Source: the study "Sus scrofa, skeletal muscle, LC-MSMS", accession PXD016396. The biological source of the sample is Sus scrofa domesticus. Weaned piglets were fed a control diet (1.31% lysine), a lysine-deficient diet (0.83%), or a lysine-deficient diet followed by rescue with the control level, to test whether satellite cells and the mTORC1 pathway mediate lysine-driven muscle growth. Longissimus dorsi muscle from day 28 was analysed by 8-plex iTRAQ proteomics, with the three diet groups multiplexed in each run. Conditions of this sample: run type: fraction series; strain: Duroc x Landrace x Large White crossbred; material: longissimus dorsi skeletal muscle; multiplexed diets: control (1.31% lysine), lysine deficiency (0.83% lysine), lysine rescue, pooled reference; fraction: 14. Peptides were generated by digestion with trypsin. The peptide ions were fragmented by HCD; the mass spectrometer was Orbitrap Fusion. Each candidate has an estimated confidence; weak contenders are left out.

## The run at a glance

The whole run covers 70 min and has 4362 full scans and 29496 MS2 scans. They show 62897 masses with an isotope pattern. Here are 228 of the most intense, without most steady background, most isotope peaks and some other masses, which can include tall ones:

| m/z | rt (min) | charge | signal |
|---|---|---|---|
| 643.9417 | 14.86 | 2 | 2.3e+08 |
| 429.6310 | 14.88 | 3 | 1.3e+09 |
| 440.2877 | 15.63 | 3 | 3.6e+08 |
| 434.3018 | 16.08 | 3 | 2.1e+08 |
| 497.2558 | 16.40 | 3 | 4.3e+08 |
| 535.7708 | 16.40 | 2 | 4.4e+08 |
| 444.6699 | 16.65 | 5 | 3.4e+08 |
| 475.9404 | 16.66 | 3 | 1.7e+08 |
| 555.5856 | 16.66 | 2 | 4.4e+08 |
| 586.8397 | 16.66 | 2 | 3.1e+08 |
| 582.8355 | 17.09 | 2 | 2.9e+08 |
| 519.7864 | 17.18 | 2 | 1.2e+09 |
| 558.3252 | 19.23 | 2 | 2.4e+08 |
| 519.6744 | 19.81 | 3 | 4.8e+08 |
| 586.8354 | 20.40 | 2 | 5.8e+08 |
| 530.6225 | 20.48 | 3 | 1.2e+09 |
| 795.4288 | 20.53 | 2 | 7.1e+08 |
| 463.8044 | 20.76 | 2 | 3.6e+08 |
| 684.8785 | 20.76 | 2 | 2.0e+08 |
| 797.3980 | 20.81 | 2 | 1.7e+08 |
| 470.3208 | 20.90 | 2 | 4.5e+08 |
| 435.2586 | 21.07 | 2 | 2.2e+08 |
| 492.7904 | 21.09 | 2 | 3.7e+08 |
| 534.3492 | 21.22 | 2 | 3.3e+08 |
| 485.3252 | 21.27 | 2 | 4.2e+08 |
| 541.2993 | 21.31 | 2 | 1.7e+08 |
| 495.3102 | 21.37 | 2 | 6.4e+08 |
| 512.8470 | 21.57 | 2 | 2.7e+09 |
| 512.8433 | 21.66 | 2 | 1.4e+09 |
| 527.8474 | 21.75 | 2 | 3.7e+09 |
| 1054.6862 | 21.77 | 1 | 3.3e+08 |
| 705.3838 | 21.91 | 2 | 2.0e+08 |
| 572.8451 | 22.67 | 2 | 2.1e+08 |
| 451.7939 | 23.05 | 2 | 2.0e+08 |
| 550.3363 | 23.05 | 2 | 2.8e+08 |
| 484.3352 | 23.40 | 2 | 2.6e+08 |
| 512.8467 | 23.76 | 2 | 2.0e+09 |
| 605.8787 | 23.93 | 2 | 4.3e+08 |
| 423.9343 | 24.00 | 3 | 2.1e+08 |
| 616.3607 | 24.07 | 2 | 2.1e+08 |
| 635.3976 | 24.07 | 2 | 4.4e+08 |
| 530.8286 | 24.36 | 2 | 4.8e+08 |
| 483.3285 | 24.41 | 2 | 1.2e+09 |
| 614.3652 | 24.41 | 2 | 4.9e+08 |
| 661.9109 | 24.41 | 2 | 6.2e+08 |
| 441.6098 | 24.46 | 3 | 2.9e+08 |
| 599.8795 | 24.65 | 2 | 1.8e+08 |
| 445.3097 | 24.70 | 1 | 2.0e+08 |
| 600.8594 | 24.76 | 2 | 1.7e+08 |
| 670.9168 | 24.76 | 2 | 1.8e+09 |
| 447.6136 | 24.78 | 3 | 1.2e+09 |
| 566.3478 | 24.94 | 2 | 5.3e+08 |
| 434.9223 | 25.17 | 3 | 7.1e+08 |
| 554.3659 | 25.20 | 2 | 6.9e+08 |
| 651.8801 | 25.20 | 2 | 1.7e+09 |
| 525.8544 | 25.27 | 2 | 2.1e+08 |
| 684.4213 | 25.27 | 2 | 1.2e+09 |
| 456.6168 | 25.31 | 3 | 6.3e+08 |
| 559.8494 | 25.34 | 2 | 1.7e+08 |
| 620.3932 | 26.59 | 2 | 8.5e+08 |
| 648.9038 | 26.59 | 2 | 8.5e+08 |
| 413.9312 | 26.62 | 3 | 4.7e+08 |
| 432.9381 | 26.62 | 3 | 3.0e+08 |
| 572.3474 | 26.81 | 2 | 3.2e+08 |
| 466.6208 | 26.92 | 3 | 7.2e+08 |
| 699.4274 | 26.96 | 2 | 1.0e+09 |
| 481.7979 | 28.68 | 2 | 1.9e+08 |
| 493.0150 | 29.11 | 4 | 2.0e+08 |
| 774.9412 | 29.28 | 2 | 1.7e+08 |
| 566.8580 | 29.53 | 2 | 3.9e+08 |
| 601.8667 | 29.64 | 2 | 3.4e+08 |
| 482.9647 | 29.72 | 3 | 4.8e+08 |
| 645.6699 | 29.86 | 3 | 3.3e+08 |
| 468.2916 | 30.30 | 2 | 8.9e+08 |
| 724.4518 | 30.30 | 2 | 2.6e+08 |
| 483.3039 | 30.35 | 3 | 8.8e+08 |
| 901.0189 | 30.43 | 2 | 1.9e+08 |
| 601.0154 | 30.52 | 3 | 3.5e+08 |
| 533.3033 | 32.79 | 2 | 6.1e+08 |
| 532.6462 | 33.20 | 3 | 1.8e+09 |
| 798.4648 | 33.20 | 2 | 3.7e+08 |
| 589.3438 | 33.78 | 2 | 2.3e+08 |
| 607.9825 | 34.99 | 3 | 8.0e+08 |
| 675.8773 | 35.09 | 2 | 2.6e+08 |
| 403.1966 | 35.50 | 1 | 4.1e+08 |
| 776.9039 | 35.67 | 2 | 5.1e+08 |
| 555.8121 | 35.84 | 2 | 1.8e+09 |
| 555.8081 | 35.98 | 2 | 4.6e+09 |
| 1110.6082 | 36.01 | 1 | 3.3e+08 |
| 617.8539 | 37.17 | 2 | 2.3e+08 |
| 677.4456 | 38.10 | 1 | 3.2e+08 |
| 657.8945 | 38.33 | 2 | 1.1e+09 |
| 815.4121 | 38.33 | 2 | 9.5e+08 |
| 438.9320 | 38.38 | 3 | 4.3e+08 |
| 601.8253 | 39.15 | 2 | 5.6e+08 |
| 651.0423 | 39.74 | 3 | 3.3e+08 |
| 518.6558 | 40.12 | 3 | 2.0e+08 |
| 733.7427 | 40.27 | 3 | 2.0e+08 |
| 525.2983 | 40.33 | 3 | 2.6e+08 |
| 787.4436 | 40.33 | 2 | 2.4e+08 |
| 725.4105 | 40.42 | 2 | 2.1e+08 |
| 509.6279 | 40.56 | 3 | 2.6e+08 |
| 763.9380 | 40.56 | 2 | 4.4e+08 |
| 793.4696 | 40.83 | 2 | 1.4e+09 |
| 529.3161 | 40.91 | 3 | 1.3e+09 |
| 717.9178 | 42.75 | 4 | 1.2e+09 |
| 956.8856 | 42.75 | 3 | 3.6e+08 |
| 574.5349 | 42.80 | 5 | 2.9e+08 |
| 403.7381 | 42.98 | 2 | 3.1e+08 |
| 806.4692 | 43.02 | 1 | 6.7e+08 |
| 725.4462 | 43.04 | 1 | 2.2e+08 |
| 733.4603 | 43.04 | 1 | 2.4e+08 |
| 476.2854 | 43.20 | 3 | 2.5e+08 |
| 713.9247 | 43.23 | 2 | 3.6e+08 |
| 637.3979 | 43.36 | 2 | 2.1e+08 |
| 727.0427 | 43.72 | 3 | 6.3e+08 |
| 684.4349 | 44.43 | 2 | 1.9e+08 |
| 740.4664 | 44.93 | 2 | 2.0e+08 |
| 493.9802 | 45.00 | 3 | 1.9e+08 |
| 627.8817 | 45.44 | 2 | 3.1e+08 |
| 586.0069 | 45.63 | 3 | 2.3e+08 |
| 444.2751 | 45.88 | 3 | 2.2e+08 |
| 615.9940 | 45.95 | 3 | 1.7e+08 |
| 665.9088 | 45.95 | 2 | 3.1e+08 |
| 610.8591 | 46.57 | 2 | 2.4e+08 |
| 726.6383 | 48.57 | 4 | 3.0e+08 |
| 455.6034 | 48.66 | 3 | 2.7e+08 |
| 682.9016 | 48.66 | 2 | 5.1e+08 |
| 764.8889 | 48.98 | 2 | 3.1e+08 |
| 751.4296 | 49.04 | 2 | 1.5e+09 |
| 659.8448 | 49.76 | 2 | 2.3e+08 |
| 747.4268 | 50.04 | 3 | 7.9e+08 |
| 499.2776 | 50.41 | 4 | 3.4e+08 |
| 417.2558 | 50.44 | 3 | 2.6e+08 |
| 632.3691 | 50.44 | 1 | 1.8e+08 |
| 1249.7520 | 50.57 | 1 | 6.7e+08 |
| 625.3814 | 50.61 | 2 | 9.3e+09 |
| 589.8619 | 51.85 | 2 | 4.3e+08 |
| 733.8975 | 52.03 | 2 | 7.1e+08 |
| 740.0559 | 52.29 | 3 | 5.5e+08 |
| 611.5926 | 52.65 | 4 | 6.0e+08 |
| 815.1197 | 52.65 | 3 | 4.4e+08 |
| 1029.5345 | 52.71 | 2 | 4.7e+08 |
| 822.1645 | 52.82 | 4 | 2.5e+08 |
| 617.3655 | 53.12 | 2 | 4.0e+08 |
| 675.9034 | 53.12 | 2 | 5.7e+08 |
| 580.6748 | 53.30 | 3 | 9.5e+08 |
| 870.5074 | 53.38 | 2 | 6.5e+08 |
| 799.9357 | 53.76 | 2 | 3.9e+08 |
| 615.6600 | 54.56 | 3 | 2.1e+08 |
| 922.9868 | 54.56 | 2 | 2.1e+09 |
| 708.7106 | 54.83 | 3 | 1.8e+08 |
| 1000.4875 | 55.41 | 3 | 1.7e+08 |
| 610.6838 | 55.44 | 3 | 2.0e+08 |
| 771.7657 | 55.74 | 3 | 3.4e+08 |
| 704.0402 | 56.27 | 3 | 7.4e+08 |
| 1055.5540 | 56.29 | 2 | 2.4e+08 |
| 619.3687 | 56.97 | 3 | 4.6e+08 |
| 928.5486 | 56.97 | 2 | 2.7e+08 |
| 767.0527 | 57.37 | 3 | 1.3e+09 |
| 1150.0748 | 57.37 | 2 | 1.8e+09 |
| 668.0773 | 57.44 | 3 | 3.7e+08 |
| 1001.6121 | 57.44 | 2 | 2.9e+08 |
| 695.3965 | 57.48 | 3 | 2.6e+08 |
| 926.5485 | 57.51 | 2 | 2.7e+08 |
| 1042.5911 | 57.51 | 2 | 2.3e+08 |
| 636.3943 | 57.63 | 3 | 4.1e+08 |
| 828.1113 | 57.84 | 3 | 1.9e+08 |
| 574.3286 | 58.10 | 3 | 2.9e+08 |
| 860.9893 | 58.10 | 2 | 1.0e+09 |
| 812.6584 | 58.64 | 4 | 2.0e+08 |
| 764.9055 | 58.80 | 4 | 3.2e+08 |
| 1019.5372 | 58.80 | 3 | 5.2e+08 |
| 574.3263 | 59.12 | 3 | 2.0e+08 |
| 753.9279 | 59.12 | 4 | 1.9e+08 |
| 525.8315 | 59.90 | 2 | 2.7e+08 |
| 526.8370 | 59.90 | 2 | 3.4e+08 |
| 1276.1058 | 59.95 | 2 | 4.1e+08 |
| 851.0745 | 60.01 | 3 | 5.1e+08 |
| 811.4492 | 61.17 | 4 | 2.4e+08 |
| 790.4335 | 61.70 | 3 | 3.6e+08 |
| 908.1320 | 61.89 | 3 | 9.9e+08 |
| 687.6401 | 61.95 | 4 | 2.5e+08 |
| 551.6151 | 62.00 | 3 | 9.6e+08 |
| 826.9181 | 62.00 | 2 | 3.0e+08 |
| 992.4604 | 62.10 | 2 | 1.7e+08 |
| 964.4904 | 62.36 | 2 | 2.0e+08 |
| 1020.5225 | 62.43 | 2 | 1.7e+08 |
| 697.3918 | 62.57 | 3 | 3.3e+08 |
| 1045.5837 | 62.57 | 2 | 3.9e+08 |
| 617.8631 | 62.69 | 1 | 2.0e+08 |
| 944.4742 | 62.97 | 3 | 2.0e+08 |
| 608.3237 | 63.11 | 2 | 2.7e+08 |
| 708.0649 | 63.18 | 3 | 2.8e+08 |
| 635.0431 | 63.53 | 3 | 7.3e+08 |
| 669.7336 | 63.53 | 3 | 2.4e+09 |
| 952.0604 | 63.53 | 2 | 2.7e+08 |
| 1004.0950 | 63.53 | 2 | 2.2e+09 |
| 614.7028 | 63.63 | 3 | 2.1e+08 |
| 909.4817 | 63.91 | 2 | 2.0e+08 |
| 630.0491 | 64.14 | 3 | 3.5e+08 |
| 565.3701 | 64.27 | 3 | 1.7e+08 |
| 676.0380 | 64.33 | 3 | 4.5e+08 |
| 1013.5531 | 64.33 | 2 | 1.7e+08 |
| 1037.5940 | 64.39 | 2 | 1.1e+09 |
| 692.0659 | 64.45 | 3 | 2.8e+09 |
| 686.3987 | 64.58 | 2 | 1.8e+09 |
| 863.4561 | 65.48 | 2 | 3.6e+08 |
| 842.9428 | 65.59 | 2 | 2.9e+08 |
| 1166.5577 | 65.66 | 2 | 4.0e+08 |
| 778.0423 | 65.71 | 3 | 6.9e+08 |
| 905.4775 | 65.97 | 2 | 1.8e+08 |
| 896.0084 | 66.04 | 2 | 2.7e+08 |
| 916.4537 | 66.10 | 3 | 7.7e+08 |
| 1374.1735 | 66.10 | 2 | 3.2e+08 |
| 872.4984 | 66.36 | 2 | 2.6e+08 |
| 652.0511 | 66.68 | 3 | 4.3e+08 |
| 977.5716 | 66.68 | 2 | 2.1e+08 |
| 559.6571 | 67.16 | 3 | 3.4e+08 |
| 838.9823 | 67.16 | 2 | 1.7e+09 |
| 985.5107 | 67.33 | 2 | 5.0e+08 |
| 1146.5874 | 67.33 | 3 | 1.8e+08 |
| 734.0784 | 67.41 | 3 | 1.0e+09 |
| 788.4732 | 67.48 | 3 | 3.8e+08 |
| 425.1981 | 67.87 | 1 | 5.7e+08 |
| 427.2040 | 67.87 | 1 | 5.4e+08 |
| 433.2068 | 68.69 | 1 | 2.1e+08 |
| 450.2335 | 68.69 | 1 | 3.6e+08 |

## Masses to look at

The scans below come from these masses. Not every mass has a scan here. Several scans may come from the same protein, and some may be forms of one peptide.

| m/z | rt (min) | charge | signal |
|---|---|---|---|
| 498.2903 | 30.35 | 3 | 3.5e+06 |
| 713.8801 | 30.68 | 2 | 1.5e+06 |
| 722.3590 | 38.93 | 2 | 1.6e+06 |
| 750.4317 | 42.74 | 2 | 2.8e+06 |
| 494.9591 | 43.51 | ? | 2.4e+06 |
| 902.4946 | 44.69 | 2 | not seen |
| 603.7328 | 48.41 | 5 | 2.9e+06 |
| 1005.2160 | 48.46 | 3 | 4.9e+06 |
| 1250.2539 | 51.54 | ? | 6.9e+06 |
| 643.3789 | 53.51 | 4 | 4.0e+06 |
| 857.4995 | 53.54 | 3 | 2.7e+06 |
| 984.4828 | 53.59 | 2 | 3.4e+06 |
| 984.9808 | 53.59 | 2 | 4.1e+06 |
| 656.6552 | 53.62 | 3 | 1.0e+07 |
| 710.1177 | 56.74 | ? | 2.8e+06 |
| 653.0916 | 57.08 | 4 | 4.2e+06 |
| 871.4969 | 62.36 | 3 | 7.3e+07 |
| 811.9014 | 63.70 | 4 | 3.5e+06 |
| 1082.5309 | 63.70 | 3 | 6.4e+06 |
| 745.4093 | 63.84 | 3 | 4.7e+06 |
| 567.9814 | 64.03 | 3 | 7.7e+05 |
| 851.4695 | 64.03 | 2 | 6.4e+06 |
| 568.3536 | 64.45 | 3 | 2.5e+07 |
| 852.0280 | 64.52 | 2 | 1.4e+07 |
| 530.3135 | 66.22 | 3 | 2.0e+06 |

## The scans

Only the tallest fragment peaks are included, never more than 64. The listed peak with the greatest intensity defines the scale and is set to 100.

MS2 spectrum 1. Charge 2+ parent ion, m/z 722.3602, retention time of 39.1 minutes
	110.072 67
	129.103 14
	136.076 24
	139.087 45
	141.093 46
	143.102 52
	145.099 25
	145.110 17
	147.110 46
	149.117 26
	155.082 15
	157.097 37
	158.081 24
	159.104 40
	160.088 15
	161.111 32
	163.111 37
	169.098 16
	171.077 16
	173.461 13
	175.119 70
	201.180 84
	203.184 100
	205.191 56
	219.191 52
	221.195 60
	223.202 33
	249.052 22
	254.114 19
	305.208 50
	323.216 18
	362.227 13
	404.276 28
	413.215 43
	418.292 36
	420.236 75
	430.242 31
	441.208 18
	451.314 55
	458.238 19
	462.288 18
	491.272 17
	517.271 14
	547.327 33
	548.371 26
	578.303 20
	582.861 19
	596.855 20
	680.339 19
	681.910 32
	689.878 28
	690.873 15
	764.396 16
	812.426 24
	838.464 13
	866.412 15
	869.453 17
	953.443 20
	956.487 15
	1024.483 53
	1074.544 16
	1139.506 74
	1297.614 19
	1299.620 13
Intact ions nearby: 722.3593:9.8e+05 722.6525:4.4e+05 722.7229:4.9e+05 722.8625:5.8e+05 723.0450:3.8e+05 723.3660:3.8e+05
Proposed sequence: [iTRAQ8plex]-DASWYSPGTR, very strong
Source protein: Sulfurtransferase (TST, A0A8D1UET6)
Ions assigned:
175.119 → y1
430.242 → y4
517.271 → y5
680.339 → y6
866.412 → y7
953.443 → y8
1024.483 → y9
420.236 → b1
491.272 → b2
578.303 → b3
764.396 → b4
413.215 → y4-NH3
136.076 → imm. Y

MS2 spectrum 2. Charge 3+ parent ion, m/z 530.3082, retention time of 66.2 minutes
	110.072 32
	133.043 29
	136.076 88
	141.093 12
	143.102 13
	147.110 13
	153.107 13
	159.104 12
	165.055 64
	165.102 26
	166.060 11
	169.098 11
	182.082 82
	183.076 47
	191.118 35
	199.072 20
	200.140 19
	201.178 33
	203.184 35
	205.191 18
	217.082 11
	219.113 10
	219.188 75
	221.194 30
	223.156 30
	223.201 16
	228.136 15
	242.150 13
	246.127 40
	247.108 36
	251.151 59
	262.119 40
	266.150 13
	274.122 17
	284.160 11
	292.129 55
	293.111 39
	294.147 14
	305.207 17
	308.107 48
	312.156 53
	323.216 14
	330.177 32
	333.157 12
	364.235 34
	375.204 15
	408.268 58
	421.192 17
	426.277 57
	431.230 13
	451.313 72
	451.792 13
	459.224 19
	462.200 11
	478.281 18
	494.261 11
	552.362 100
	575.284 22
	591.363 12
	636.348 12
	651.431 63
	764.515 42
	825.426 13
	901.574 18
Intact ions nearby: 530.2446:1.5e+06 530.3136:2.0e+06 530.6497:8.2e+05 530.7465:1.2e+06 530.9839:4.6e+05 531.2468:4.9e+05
Proposed sequence: [Acetyl]-SAFNLLHLVTK[iTRAQ8plex], strong
Source protein: Methionine sulfoxide reductase B3 (MSRB3, A0A4X1W5B1)
Ions assigned:
451.313 → y1
552.362 → y2
651.431 → y3
764.515 → y4
901.574 → y5
462.200 → b4
575.284 → b5
825.426 → b7
183.076 → b2-H2O
333.157 → internal-AFN
364.235 → internal-LLH
375.204 → internal-FNL
110.072 → imm. H

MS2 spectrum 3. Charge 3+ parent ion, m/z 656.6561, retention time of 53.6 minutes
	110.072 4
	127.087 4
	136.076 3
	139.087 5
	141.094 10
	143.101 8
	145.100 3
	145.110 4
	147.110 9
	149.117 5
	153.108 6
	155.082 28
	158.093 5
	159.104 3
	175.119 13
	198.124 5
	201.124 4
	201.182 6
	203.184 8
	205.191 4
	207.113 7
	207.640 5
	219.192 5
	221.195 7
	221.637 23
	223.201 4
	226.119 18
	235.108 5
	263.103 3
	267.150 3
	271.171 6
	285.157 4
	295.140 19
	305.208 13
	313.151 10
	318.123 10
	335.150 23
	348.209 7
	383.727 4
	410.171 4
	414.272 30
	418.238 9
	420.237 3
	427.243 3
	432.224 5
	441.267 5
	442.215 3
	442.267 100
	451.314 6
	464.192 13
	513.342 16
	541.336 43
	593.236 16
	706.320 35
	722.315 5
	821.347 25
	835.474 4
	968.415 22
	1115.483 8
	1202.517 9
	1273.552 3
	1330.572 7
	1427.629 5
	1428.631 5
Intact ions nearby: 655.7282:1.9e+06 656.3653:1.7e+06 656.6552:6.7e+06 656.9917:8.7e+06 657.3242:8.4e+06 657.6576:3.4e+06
Proposed sequence: [iTRAQ8plex]-HVPGASFFDIEEC[Carbamidomethyl]R, very strong
Source protein: Sulfurtransferase (TST, A0A8D1UET6)
Ions assigned:
175.119 → y1
335.150 → y2
464.192 → y3
593.236 → y4
706.320 → y5
821.347 → y6
968.415 → y7
1115.483 → y8
1202.517 → y9
1273.552 → y10
1330.572 → y11
1427.629 → y12
442.267 → b1
221.637 → b1^2
541.336 → b2
271.171 → b2^2
348.209 → b4^2
383.727 → b5^2
427.243 → b6^2
158.093 → y1-NH3
318.123 → y2-NH3
835.474 → b6-H2O
418.238 → b6-H2O^2
414.272 → a1
513.342 → a2
127.087 → internal-PG-CO
155.082 → internal-PG
207.113 → internal-SF-CO
226.119 → internal-PGA
235.108 → internal-SF
263.103 → internal-FD
313.151 → internal-PGAS
410.171 → internal-FFD
110.072 → imm. H
1428.631 → y12 isotope

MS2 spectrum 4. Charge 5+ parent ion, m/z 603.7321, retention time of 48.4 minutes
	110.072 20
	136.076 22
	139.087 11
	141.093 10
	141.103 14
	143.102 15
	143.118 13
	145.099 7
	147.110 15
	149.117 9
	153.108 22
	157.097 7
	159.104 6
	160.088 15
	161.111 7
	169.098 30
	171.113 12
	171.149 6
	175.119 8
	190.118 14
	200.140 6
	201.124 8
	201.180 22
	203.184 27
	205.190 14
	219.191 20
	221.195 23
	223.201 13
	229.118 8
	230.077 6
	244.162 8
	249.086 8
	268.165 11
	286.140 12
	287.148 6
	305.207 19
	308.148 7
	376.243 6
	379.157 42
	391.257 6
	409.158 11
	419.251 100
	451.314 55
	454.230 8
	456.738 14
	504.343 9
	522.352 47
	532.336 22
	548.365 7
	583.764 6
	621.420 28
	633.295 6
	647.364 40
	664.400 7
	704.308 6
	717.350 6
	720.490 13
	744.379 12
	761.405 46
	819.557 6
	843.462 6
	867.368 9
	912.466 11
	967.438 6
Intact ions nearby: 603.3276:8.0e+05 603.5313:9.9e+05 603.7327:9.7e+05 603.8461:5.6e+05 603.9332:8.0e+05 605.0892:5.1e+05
Proposed sequence: [iTRAQ8plex]-NIDNPAVADIYTEHAHQVVVAK[iTRAQ8plex] at M+2, strong
Source protein: WD repeat-containing protein 1 (WDR1, A0A4X1SGI0)
Ions assigned:
451.314 → y1
522.352 → y2
621.420 → y3
720.490 → y4
819.557 → y5
843.462 → y12^2
419.251 → b1
532.336 → b2
647.364 → b3
761.405 → b4
744.379 → b4-NH3
912.466 → b6-NH3
391.257 → a1
504.343 → a2
141.103 → internal-PA-CO
143.118 → internal-AV-CO
169.098 → internal-PA
171.113 → internal-AV
201.124 → internal-ID-CO
229.118 → internal-ID
230.077 → internal-DN
268.165 → internal-PAV
286.140 → internal-VAD
454.230 → internal-PAVAD
110.072 → imm. H
136.076 → imm. Y

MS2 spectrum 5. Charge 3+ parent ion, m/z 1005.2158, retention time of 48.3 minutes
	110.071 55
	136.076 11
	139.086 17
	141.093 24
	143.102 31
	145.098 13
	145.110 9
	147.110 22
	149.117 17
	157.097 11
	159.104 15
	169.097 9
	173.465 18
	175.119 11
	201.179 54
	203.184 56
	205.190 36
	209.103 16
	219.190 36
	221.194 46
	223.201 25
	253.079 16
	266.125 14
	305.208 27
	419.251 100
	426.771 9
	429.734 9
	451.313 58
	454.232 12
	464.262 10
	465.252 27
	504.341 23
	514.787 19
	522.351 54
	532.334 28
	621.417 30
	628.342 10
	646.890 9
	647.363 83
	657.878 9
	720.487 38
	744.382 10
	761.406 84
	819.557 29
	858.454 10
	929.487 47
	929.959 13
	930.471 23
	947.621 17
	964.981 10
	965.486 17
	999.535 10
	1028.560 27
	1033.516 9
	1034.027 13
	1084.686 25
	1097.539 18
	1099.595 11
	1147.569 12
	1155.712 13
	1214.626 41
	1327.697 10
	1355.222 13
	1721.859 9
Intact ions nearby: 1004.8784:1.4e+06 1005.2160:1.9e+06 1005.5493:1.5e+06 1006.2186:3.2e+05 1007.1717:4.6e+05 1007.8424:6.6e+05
Proposed sequence: [iTRAQ8plex]-NIDNPAVADIYTEHAHQVVVAK[iTRAQ8plex] at M+1, very strong
Source protein: WD repeat-containing protein 1 (WDR1, A0A4X1SGI0)
Ions assigned:
451.313 → y1
522.351 → y2
621.417 → y3
720.487 → y4
819.557 → y5
947.621 → y6
1084.686 → y7
1155.712 → y8
646.890 → y9^2
419.251 → b1
532.334 → b2
647.363 → b3
761.406 → b4
858.454 → b5
929.487 → b6
1028.560 → b7
1099.595 → b8
1214.626 → b9
1327.697 → b10
964.981 → b15^2
1033.516 → b16^2
1097.539 → b17^2
744.382 → b4-NH3
504.341 → a2
169.097 → internal-PA
209.103 → internal-HA
266.125 → internal-HQ
464.262 → internal-HQVV
110.071 → imm. H
136.076 → imm. Y
965.486 → b15^2 isotope

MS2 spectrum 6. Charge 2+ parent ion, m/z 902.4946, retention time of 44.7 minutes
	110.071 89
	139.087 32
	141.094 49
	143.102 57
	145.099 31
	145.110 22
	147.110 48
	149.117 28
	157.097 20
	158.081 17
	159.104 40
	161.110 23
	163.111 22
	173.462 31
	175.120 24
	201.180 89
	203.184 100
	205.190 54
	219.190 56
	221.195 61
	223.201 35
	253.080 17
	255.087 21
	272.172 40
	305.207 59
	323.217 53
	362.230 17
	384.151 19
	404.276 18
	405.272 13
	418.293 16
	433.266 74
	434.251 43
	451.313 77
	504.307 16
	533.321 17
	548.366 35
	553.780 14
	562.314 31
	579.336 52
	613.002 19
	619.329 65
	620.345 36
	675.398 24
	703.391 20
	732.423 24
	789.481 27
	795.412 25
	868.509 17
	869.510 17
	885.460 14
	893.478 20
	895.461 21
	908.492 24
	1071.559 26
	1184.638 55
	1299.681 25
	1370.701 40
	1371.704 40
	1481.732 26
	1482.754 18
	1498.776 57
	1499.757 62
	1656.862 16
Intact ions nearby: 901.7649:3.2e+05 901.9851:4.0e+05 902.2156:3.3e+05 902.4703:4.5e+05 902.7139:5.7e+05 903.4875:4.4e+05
Proposed sequence: [iTRAQ8plex]-QADLYISEGLHPR at M+1, strong
Source protein: T-complex protein 1 subunit zeta (CCT6, Q29236)
Ions assigned:
175.120 → y1
272.172 → y2
579.336 → y5
795.412 → y7
908.492 → y8
1071.559 → y9
1184.638 → y10
1299.681 → y11
1370.701 → y12
433.266 → b1
504.307 → b2
619.329 → b3
732.423 → b4
562.314 → y5-NH3
405.272 → a1
893.478 → prec-NH3^2
110.071 → imm. H
1371.704 → y12 isotope

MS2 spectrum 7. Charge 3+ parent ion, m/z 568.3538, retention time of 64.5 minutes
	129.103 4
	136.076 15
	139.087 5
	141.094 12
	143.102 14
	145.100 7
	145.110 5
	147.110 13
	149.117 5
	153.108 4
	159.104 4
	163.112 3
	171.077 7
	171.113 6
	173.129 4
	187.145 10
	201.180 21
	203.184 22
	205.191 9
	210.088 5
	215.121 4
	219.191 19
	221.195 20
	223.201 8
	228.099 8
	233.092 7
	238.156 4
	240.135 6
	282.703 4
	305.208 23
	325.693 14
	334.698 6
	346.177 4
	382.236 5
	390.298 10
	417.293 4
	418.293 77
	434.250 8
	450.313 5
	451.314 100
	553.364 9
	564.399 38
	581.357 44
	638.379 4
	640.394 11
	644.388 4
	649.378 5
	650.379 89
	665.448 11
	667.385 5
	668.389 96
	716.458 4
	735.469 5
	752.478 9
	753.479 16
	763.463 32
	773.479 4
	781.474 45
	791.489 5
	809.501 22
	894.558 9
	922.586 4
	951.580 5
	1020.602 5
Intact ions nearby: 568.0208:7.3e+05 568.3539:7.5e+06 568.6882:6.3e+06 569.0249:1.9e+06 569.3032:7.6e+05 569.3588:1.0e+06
Proposed sequence: [iTRAQ8plex]-LYSILGSTLK[iTRAQ8plex], very strong
Source protein: WD repeat-containing protein 1 (WDR1, A0A4X1SGI0)
Ions assigned:
451.314 → y1
564.399 → y2
282.703 → y2^2
665.448 → y3
752.478 → y4
809.501 → y5
922.586 → y6
418.293 → b1
581.357 → b2
668.389 → b3
781.474 → b4
894.558 → b5
951.580 → b6
791.489 → y5-H2O
650.379 → b3-H2O
763.463 → b4-H2O
1020.602 → b7-H2O
390.298 → a1
553.364 → a2
640.394 → a3
753.479 → a4
171.113 → internal-LG
136.076 → imm. Y

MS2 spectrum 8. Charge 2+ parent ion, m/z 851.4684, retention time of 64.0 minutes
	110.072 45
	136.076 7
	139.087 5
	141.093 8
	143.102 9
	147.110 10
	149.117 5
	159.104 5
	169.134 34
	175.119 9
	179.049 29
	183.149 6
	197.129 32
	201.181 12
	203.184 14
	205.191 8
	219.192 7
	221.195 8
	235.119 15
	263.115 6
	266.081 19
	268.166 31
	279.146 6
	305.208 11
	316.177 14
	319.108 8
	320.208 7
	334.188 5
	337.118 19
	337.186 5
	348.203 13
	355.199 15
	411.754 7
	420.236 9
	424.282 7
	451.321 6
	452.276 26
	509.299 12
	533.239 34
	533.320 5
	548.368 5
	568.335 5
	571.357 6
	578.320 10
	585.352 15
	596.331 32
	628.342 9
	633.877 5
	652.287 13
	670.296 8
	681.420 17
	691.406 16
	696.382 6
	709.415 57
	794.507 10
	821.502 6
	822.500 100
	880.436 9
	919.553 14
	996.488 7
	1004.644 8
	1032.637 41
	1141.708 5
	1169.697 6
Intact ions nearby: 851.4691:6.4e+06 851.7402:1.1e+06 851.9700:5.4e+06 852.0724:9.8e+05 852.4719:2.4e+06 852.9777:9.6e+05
Proposed sequence: [iTRAQ8plex]-FGSLLPIHPVASC[Carbamidomethyl], very strong
Source protein: Serine/threonine-protein phosphatase 2A activator (A0A4X1TL99)
Ions assigned:
179.049 → y1
266.081 → y2
337.118 → y3
533.239 → y5
670.296 → y6
880.436 → y8
452.276 → b1
509.299 → b2
596.331 → b3
709.415 → b4
822.500 → b5
919.553 → b6
1032.637 → b7
1169.697 → b8
585.352 → b8^2
633.877 → b9^2
319.108 → y3-H2O
652.287 → y6-H2O
578.320 → b3-H2O
691.406 → b4-H2O
424.282 → a1
568.335 → a3
681.420 → a4
794.507 → a5
1004.644 → a7
1141.708 → a8
169.134 → internal-PV-CO
197.129 → internal-PV
235.119 → internal-HP
268.166 → internal-PVA
334.188 → internal-HPV
348.203 → internal-PIH
355.199 → internal-PVAS
110.072 → imm. H

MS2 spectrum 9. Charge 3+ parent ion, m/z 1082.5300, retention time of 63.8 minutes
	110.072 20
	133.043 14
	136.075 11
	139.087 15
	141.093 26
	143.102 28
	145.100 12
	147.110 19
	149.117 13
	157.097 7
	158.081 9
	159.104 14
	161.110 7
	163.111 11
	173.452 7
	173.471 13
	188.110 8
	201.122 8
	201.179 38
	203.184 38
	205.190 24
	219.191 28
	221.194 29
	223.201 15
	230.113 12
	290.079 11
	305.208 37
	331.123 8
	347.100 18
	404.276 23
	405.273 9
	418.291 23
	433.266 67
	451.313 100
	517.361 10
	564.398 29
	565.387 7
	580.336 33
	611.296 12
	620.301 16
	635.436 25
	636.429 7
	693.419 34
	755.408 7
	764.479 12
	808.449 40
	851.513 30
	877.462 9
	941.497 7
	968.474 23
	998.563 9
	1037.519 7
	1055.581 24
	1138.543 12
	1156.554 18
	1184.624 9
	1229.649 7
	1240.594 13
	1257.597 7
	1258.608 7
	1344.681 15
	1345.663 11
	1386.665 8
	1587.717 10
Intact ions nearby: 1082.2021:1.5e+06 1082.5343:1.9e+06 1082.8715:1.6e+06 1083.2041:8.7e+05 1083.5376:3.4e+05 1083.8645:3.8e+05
Proposed sequence: [iTRAQ8plex]-QFLDC[Carbamidomethyl]STTQSDLSLC[Carbamidomethyl]EGFSEALK[iTRAQ8plex] at M+1, very strong
Source protein: Coiled-coil-helix-coiled-coil-helix domain containing 10 (CHCHD10, A0A4X1V0Z4)
Ions assigned:
451.313 → y1
564.398 → y2
635.436 → y3
764.479 → y4
851.513 → y5
998.563 → y6
1055.581 → y7
1184.624 → y8
1344.681 → y9
433.266 → b1
580.336 → b2
693.419 → b3
808.449 → b4
968.474 → b5
1156.554 → b7
1257.597 → b8
1587.717 → b11
1138.543 → b7-H2O
1240.594 → b8-NH3
405.273 → a1
201.122 → internal-LS
230.113 → internal-TQ
290.079 → internal-C[Carbamidomethyl]E
331.123 → internal-QSD
347.100 → internal-C[Carbamidomethyl]EG
133.043 → imm. C(cam)
1258.608 → b8 isotope

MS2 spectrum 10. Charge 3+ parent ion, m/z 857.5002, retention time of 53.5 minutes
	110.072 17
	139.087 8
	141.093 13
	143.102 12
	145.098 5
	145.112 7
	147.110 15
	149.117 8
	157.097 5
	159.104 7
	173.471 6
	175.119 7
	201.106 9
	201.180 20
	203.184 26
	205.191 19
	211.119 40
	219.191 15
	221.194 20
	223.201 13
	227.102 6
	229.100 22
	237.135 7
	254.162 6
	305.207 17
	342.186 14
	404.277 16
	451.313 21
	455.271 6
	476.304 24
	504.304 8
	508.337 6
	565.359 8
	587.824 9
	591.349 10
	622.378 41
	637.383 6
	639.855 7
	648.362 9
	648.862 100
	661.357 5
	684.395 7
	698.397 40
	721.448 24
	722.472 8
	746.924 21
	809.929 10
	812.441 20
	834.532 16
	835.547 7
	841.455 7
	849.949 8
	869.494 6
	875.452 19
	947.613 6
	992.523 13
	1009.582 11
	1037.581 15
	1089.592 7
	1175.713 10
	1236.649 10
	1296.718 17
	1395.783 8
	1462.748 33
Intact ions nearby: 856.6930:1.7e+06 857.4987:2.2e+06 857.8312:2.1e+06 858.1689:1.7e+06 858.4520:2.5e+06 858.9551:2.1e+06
Proposed sequence: [iTRAQ8plex]-VK[iTRAQ8plex]DTEDVPMILVGNK[iTRAQ8plex], very strong
Source protein: small monomeric GTPase (RAP1A, A0A8D0JE49)
Ions assigned:
451.313 → y1
565.359 → y2
622.378 → y3
721.448 → y4
834.532 → y5
947.613 → y6
1175.713 → y8
404.277 → b1
476.304 → b3^2
591.349 → b5^2
1296.718 → b6
648.862 → b6^2
1395.783 → b7
698.397 → b7^2
746.924 → b8^2
812.441 → b9^2
639.855 → b6-H2O^2
157.097 → internal-VG
201.106 → internal-PM-CO
229.100 → internal-PM

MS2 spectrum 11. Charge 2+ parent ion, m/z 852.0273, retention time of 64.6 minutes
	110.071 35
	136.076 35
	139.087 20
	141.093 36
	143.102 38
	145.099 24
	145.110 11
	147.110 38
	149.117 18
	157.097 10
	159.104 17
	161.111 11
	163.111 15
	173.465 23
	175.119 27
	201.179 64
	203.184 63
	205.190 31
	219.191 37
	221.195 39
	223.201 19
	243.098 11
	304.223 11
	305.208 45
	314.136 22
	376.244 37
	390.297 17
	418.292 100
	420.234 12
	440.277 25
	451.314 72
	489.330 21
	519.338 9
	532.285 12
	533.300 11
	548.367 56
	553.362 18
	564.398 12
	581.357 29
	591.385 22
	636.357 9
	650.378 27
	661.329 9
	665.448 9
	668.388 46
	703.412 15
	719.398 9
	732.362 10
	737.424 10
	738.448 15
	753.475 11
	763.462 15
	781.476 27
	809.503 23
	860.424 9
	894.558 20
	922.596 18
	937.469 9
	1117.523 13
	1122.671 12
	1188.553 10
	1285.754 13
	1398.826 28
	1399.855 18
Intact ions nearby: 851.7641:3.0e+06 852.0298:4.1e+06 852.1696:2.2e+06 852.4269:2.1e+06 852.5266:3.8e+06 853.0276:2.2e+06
The same neutral mass as scan 7, in a different charge state and at about the same time. Shared peaks include scan 7's b3, b4, b5, y1, y2, y3, y5 and y6.
Proposed sequence: [iTRAQ8plex]-LYSILGSTLK[iTRAQ8plex], very strong
Source protein: WD repeat-containing protein 1 (WDR1, A0A4X1SGI0)
Ions assigned:
451.314 → y1
564.398 → y2
665.448 → y3
809.503 → y5
922.596 → y6
1285.754 → y9
418.292 → b1
581.357 → b2
668.388 → b3
781.476 → b4
894.558 → b5
650.378 → b3-H2O
763.462 → b4-H2O
390.297 → a1
553.362 → a2
753.475 → a4
136.076 → imm. Y

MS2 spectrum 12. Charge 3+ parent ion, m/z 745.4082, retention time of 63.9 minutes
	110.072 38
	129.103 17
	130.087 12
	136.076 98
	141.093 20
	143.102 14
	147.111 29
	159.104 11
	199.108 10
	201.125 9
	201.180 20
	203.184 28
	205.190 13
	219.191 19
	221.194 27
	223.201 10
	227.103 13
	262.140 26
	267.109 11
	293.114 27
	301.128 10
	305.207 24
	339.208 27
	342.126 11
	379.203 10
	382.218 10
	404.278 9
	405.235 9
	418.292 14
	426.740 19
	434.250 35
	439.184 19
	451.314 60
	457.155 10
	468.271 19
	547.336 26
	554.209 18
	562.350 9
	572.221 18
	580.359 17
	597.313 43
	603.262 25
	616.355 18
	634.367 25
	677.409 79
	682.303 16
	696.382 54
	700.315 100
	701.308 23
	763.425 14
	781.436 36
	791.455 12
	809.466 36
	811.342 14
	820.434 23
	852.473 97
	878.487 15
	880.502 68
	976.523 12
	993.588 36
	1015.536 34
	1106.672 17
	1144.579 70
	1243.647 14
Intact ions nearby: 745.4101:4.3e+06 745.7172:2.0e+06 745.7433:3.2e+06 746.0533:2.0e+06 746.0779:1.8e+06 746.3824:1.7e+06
Proposed sequence: [iTRAQ8plex]-EISFAYEVLSNPEK[iTRAQ8plex], very strong
Source protein: DnaJ homolog subfamily A member 2 (DNAJA2, A0A4X1TXQ3)
Ions assigned:
451.314 → y1
580.359 → y2
677.409 → y3
339.208 → y3^2
791.455 → y4
878.487 → y5
434.250 → b1
547.336 → b2
634.367 → b3
781.436 → b4
852.473 → b5
1015.536 → b6
1144.579 → b7
1243.647 → b8
562.350 → y2-H2O
616.355 → b3-H2O
763.425 → b4-H2O
199.108 → internal-PE-CO
227.103 → internal-PE
293.114 → internal-YE
136.076 → imm. Y

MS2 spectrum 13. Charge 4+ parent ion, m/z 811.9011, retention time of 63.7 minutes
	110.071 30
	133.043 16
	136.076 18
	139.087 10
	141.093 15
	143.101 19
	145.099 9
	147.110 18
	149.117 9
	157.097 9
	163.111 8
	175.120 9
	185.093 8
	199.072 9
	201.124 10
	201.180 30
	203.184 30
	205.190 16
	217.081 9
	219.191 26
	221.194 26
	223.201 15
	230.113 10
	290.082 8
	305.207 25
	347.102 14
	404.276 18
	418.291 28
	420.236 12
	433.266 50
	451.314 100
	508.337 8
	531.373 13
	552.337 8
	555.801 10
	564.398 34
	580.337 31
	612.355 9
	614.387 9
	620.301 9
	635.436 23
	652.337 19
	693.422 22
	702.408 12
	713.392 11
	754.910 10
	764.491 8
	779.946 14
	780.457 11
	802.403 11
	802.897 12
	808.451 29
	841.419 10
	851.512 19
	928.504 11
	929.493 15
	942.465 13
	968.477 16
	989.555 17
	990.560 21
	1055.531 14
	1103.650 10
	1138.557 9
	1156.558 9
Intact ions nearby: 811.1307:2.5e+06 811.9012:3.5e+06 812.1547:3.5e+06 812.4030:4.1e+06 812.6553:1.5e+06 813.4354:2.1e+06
Proposed sequence: [iTRAQ8plex]-QFLDC[Carbamidomethyl]STTQSDLSLC[Carbamidomethyl]EGFSEALK[iTRAQ8plex], very strong
Source protein: Coiled-coil-helix-coiled-coil-helix domain containing 10 (CHCHD10, A0A4X1V0Z4)
Ions assigned:
451.314 → y1
564.398 → y2
635.436 → y3
764.491 → y4
851.512 → y5
433.266 → b1
580.337 → b2
693.422 → b3
808.451 → b4
968.477 → b5
1156.558 → b7
1138.557 → b7-H2O
552.337 → a2
780.457 → a4
347.102 → internal-C[Carbamidomethyl]EG
133.043 → imm. C(cam)

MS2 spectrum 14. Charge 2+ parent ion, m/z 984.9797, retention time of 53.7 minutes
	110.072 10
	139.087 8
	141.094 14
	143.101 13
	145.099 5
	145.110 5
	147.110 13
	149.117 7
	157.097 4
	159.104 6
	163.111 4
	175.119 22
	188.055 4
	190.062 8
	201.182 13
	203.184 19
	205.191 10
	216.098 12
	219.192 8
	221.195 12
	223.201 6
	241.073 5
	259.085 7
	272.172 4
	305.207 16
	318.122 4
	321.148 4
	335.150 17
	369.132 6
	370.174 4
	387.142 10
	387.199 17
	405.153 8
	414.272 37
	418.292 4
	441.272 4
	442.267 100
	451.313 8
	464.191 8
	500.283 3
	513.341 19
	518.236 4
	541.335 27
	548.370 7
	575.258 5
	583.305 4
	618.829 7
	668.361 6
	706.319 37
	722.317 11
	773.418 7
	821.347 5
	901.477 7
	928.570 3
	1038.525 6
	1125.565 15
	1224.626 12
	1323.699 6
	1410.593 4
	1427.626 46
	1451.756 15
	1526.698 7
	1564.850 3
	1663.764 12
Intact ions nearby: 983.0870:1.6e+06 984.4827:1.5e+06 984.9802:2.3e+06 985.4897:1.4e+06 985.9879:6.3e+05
Proposed sequence: [iTRAQ8plex]-HVPGASFFDIEEC[Carbamidomethyl]R at M+1, very strong
Source protein: Sulfurtransferase (TST, A0A8D1UET6)
Ions assigned:
175.119 → y1
335.150 → y2
464.191 → y3
706.319 → y5
821.347 → y6
1427.626 → y12
1526.698 → y13
442.267 → b1
541.335 → b2
318.122 → y2-NH3
1410.593 → y12-NH3
414.272 → a1
513.341 → a2
216.098 → internal-GAS
110.072 → imm. H

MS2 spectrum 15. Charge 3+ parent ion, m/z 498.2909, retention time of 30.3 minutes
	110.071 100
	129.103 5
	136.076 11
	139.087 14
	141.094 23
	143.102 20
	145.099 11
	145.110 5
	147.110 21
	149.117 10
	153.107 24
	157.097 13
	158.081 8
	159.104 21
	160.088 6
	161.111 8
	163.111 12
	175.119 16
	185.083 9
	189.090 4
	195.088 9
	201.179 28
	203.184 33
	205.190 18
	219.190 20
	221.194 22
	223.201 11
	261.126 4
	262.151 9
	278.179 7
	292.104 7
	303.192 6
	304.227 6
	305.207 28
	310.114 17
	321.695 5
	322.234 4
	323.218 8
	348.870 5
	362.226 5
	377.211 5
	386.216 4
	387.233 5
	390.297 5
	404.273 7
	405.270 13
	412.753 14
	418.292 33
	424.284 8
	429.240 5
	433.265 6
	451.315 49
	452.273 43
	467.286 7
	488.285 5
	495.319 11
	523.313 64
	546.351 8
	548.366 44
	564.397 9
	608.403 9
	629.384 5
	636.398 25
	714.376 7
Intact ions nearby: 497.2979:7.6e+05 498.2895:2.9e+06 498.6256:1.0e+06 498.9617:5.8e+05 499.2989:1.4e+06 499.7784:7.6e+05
Proposed sequence: [iTRAQ8plex]-FAIHGDPK[iTRAQ8plex], very strong
Source protein: Tubulin polymerization-promoting protein family member 3 (TPPP3, A0A8D0TL84)
Ions assigned:
451.315 → y1
548.366 → y2
429.240 → y5^2
452.273 → b1
523.313 → b2
636.398 → b3
387.233 → b4^2
424.284 → a1
495.319 → a2
608.403 → a3
310.114 → internal-HGD
110.071 → imm. H

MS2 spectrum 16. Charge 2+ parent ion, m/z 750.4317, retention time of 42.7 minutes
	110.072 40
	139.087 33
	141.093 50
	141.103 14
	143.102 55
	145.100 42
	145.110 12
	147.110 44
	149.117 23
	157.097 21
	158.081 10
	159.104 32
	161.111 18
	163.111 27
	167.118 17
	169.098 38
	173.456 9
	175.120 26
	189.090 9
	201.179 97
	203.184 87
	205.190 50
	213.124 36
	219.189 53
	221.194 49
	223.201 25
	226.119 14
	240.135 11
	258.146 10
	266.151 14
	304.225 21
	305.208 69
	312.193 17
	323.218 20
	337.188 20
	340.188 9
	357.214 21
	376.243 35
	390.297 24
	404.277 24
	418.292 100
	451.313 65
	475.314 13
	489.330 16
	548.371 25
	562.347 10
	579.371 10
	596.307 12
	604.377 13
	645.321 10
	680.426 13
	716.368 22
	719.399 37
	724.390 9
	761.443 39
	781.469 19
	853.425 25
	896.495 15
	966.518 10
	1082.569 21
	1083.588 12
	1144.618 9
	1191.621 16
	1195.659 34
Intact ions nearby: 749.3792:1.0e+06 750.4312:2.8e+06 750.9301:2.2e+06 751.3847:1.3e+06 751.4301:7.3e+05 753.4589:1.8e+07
Proposed sequence: [iTRAQ8plex]-IWDTTQK[iTRAQ8plex], very strong
Source protein: WD repeat-containing protein 1 (WDR1, A0A4X1SGI0)
Ions assigned:
451.313 → y1
579.371 → y2
680.426 → y3
781.469 → y4
896.495 → y5
1082.569 → y6
418.292 → b1
604.377 → b2
719.399 → b3
562.347 → y2-NH3
390.297 → a1

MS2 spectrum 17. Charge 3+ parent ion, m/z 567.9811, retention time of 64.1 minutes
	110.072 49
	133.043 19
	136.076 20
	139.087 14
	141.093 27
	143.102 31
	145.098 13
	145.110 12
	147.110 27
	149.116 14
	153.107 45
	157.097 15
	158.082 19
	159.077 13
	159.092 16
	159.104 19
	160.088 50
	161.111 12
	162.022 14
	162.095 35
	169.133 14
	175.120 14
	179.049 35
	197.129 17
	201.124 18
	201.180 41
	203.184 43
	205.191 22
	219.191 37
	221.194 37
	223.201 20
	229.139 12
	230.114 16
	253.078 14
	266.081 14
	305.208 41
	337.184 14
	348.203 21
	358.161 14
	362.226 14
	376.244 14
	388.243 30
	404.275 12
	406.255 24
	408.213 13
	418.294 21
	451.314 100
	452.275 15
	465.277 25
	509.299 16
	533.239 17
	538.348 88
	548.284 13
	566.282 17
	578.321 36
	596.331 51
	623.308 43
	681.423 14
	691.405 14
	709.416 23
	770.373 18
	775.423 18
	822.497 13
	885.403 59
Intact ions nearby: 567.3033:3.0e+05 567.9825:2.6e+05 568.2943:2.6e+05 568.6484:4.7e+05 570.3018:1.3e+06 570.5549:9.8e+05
Same neutral mass as scan 8, in a different charge state and at about the same time. Shared peaks include scan 8's b1, b2, b3, b4, b5, y1, y2 and y5.
Proposed sequence: [iTRAQ8plex]-FGSLLPIHPVASC[Carbamidomethyl], very strong
Source protein: Serine/threonine-protein phosphatase 2A activator (A0A4X1TL99)
Ions assigned:
179.049 → y1
266.081 → y2
533.239 → y5
452.275 → b1
509.299 → b2
596.331 → b3
709.416 → b4
822.497 → b5
578.321 → b3-H2O
691.405 → b4-H2O
681.423 → a4
110.072 → imm. H
133.043 → imm. C(cam)

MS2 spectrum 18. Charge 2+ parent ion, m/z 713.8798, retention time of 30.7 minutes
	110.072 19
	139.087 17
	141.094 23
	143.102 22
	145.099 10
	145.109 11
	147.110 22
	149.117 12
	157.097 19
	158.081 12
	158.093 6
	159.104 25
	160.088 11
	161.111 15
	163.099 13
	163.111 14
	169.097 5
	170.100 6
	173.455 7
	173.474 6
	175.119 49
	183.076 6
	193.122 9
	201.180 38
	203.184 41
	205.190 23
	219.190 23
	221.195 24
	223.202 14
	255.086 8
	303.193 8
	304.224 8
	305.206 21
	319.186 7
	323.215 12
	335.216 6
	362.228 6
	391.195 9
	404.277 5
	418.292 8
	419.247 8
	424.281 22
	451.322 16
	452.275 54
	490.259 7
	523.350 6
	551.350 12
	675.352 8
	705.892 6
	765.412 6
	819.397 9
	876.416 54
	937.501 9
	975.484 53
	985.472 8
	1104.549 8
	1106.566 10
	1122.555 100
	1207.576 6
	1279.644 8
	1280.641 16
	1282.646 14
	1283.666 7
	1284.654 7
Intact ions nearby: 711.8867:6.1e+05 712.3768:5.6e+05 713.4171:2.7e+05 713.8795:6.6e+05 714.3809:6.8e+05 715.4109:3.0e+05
Proposed sequence: [iTRAQ8plex]-FVGGSGQVSER, very strong
Source protein: Amine oxidase [flavin-containing] A (MAOA, Q6Q2J0)
Ions assigned:
175.119 → y1
391.195 → y3
490.259 → y4
675.352 → y6
819.397 → y8
876.416 → y9
975.484 → y10
452.275 → b1
551.350 → b2
937.501 → b7
158.093 → y1-NH3
1106.566 → b9-NH3
424.281 → a1
523.350 → a2

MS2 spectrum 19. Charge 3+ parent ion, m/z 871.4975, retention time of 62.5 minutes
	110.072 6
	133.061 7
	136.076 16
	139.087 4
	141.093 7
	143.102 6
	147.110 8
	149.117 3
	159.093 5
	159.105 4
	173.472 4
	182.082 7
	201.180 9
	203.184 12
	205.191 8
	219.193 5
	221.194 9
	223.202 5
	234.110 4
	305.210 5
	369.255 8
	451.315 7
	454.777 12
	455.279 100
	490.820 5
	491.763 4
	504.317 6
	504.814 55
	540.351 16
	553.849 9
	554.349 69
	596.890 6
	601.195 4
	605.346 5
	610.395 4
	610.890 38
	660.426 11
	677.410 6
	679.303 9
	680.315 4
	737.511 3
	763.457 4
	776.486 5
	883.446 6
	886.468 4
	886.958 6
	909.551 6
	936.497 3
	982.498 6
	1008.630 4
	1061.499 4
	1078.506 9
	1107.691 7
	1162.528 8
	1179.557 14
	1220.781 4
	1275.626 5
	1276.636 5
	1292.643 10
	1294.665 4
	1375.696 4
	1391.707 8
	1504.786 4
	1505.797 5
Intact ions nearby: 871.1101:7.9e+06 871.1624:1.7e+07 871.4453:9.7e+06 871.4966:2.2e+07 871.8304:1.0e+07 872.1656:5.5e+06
Proposed sequence: unidentified

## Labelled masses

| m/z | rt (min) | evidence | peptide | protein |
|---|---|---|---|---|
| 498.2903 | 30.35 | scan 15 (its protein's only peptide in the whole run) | [iTRAQ8plex]-FAIHGDPK[iTRAQ8plex] | TPPP3 (rests on one peptide) |
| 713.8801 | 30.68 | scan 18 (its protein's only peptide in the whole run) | [iTRAQ8plex]-FVGGSGQVSER | MAOA (rests on one peptide) |
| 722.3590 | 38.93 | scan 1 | [iTRAQ8plex]-DASWYSPGTR | TST |
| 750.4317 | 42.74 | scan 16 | [iTRAQ8plex]-IWDTTQK[iTRAQ8plex] | WDR1 |
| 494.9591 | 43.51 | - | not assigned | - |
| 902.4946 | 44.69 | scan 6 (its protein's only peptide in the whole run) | [iTRAQ8plex]-QADLYISEGLHPR at M+1 | CCT6 (rests on one peptide) |
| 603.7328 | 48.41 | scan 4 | [iTRAQ8plex]-NIDNPAVADIYTEHAHQVVVAK[iTRAQ8plex] at M+2 | WDR1 |
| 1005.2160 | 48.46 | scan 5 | [iTRAQ8plex]-NIDNPAVADIYTEHAHQVVVAK[iTRAQ8plex] at M+1 | WDR1 |
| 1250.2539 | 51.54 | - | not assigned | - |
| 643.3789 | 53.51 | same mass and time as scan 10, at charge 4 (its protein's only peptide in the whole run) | [iTRAQ8plex]-VK[iTRAQ8plex]DTEDVPMILVGNK[iTRAQ8plex] | RAP1A (rests on one peptide) |
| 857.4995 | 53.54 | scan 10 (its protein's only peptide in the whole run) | [iTRAQ8plex]-VK[iTRAQ8plex]DTEDVPMILVGNK[iTRAQ8plex] | RAP1A (rests on one peptide) |
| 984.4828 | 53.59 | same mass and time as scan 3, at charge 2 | [iTRAQ8plex]-HVPGASFFDIEEC[Carbamidomethyl]R | TST |
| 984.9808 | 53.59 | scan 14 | [iTRAQ8plex]-HVPGASFFDIEEC[Carbamidomethyl]R at M+1 | TST |
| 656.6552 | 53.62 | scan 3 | [iTRAQ8plex]-HVPGASFFDIEEC[Carbamidomethyl]R | TST |
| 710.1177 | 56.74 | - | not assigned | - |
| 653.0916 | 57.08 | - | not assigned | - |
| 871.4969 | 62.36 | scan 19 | not assigned | - |
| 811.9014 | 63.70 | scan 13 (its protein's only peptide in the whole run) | [iTRAQ8plex]-QFLDC[Carbamidomethyl]STTQSDLSLC[Carbamidomethyl]EGFSEALK[iTRAQ8plex] | CHCHD10 (rests on one peptide) |
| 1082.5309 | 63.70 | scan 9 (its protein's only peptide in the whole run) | [iTRAQ8plex]-QFLDC[Carbamidomethyl]STTQSDLSLC[Carbamidomethyl]EGFSEALK[iTRAQ8plex] at M+1 | CHCHD10 (rests on one peptide) |
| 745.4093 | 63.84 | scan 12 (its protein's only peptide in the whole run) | [iTRAQ8plex]-EISFAYEVLSNPEK[iTRAQ8plex] | DNAJA2 (rests on one peptide) |
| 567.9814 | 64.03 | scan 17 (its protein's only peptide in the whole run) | [iTRAQ8plex]-FGSLLPIHPVASC[Carbamidomethyl] | Serine/threonine-protein phosphatase 2A activator (A0A4X1TL99) (rests on one peptide) |
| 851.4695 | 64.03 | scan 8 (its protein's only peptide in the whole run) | [iTRAQ8plex]-FGSLLPIHPVASC[Carbamidomethyl] | Serine/threonine-protein phosphatase 2A activator (A0A4X1TL99) (rests on one peptide) |
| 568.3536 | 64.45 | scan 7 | [iTRAQ8plex]-LYSILGSTLK[iTRAQ8plex] | WDR1 |
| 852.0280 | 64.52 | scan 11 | [iTRAQ8plex]-LYSILGSTLK[iTRAQ8plex] | WDR1 |
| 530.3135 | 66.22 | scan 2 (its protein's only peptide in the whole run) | [Acetyl]-SAFNLLHLVTK[iTRAQ8plex] | MSRB3 (rests on one peptide) |

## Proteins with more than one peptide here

- Scans 1, 3 and 14: 2 peptides of Sulfurtransferase (TST, A0A8D1UET6). These scans cover residues 86-95 and 105-118 of its 350 residues.
- Scans 4, 5, 7, 11 and 16: 3 peptides of WD repeat-containing protein 1 (WDR1, A0A4X1SGI0). These scans cover residues 44-65, 84-90 and 471-480 of its 606 residues.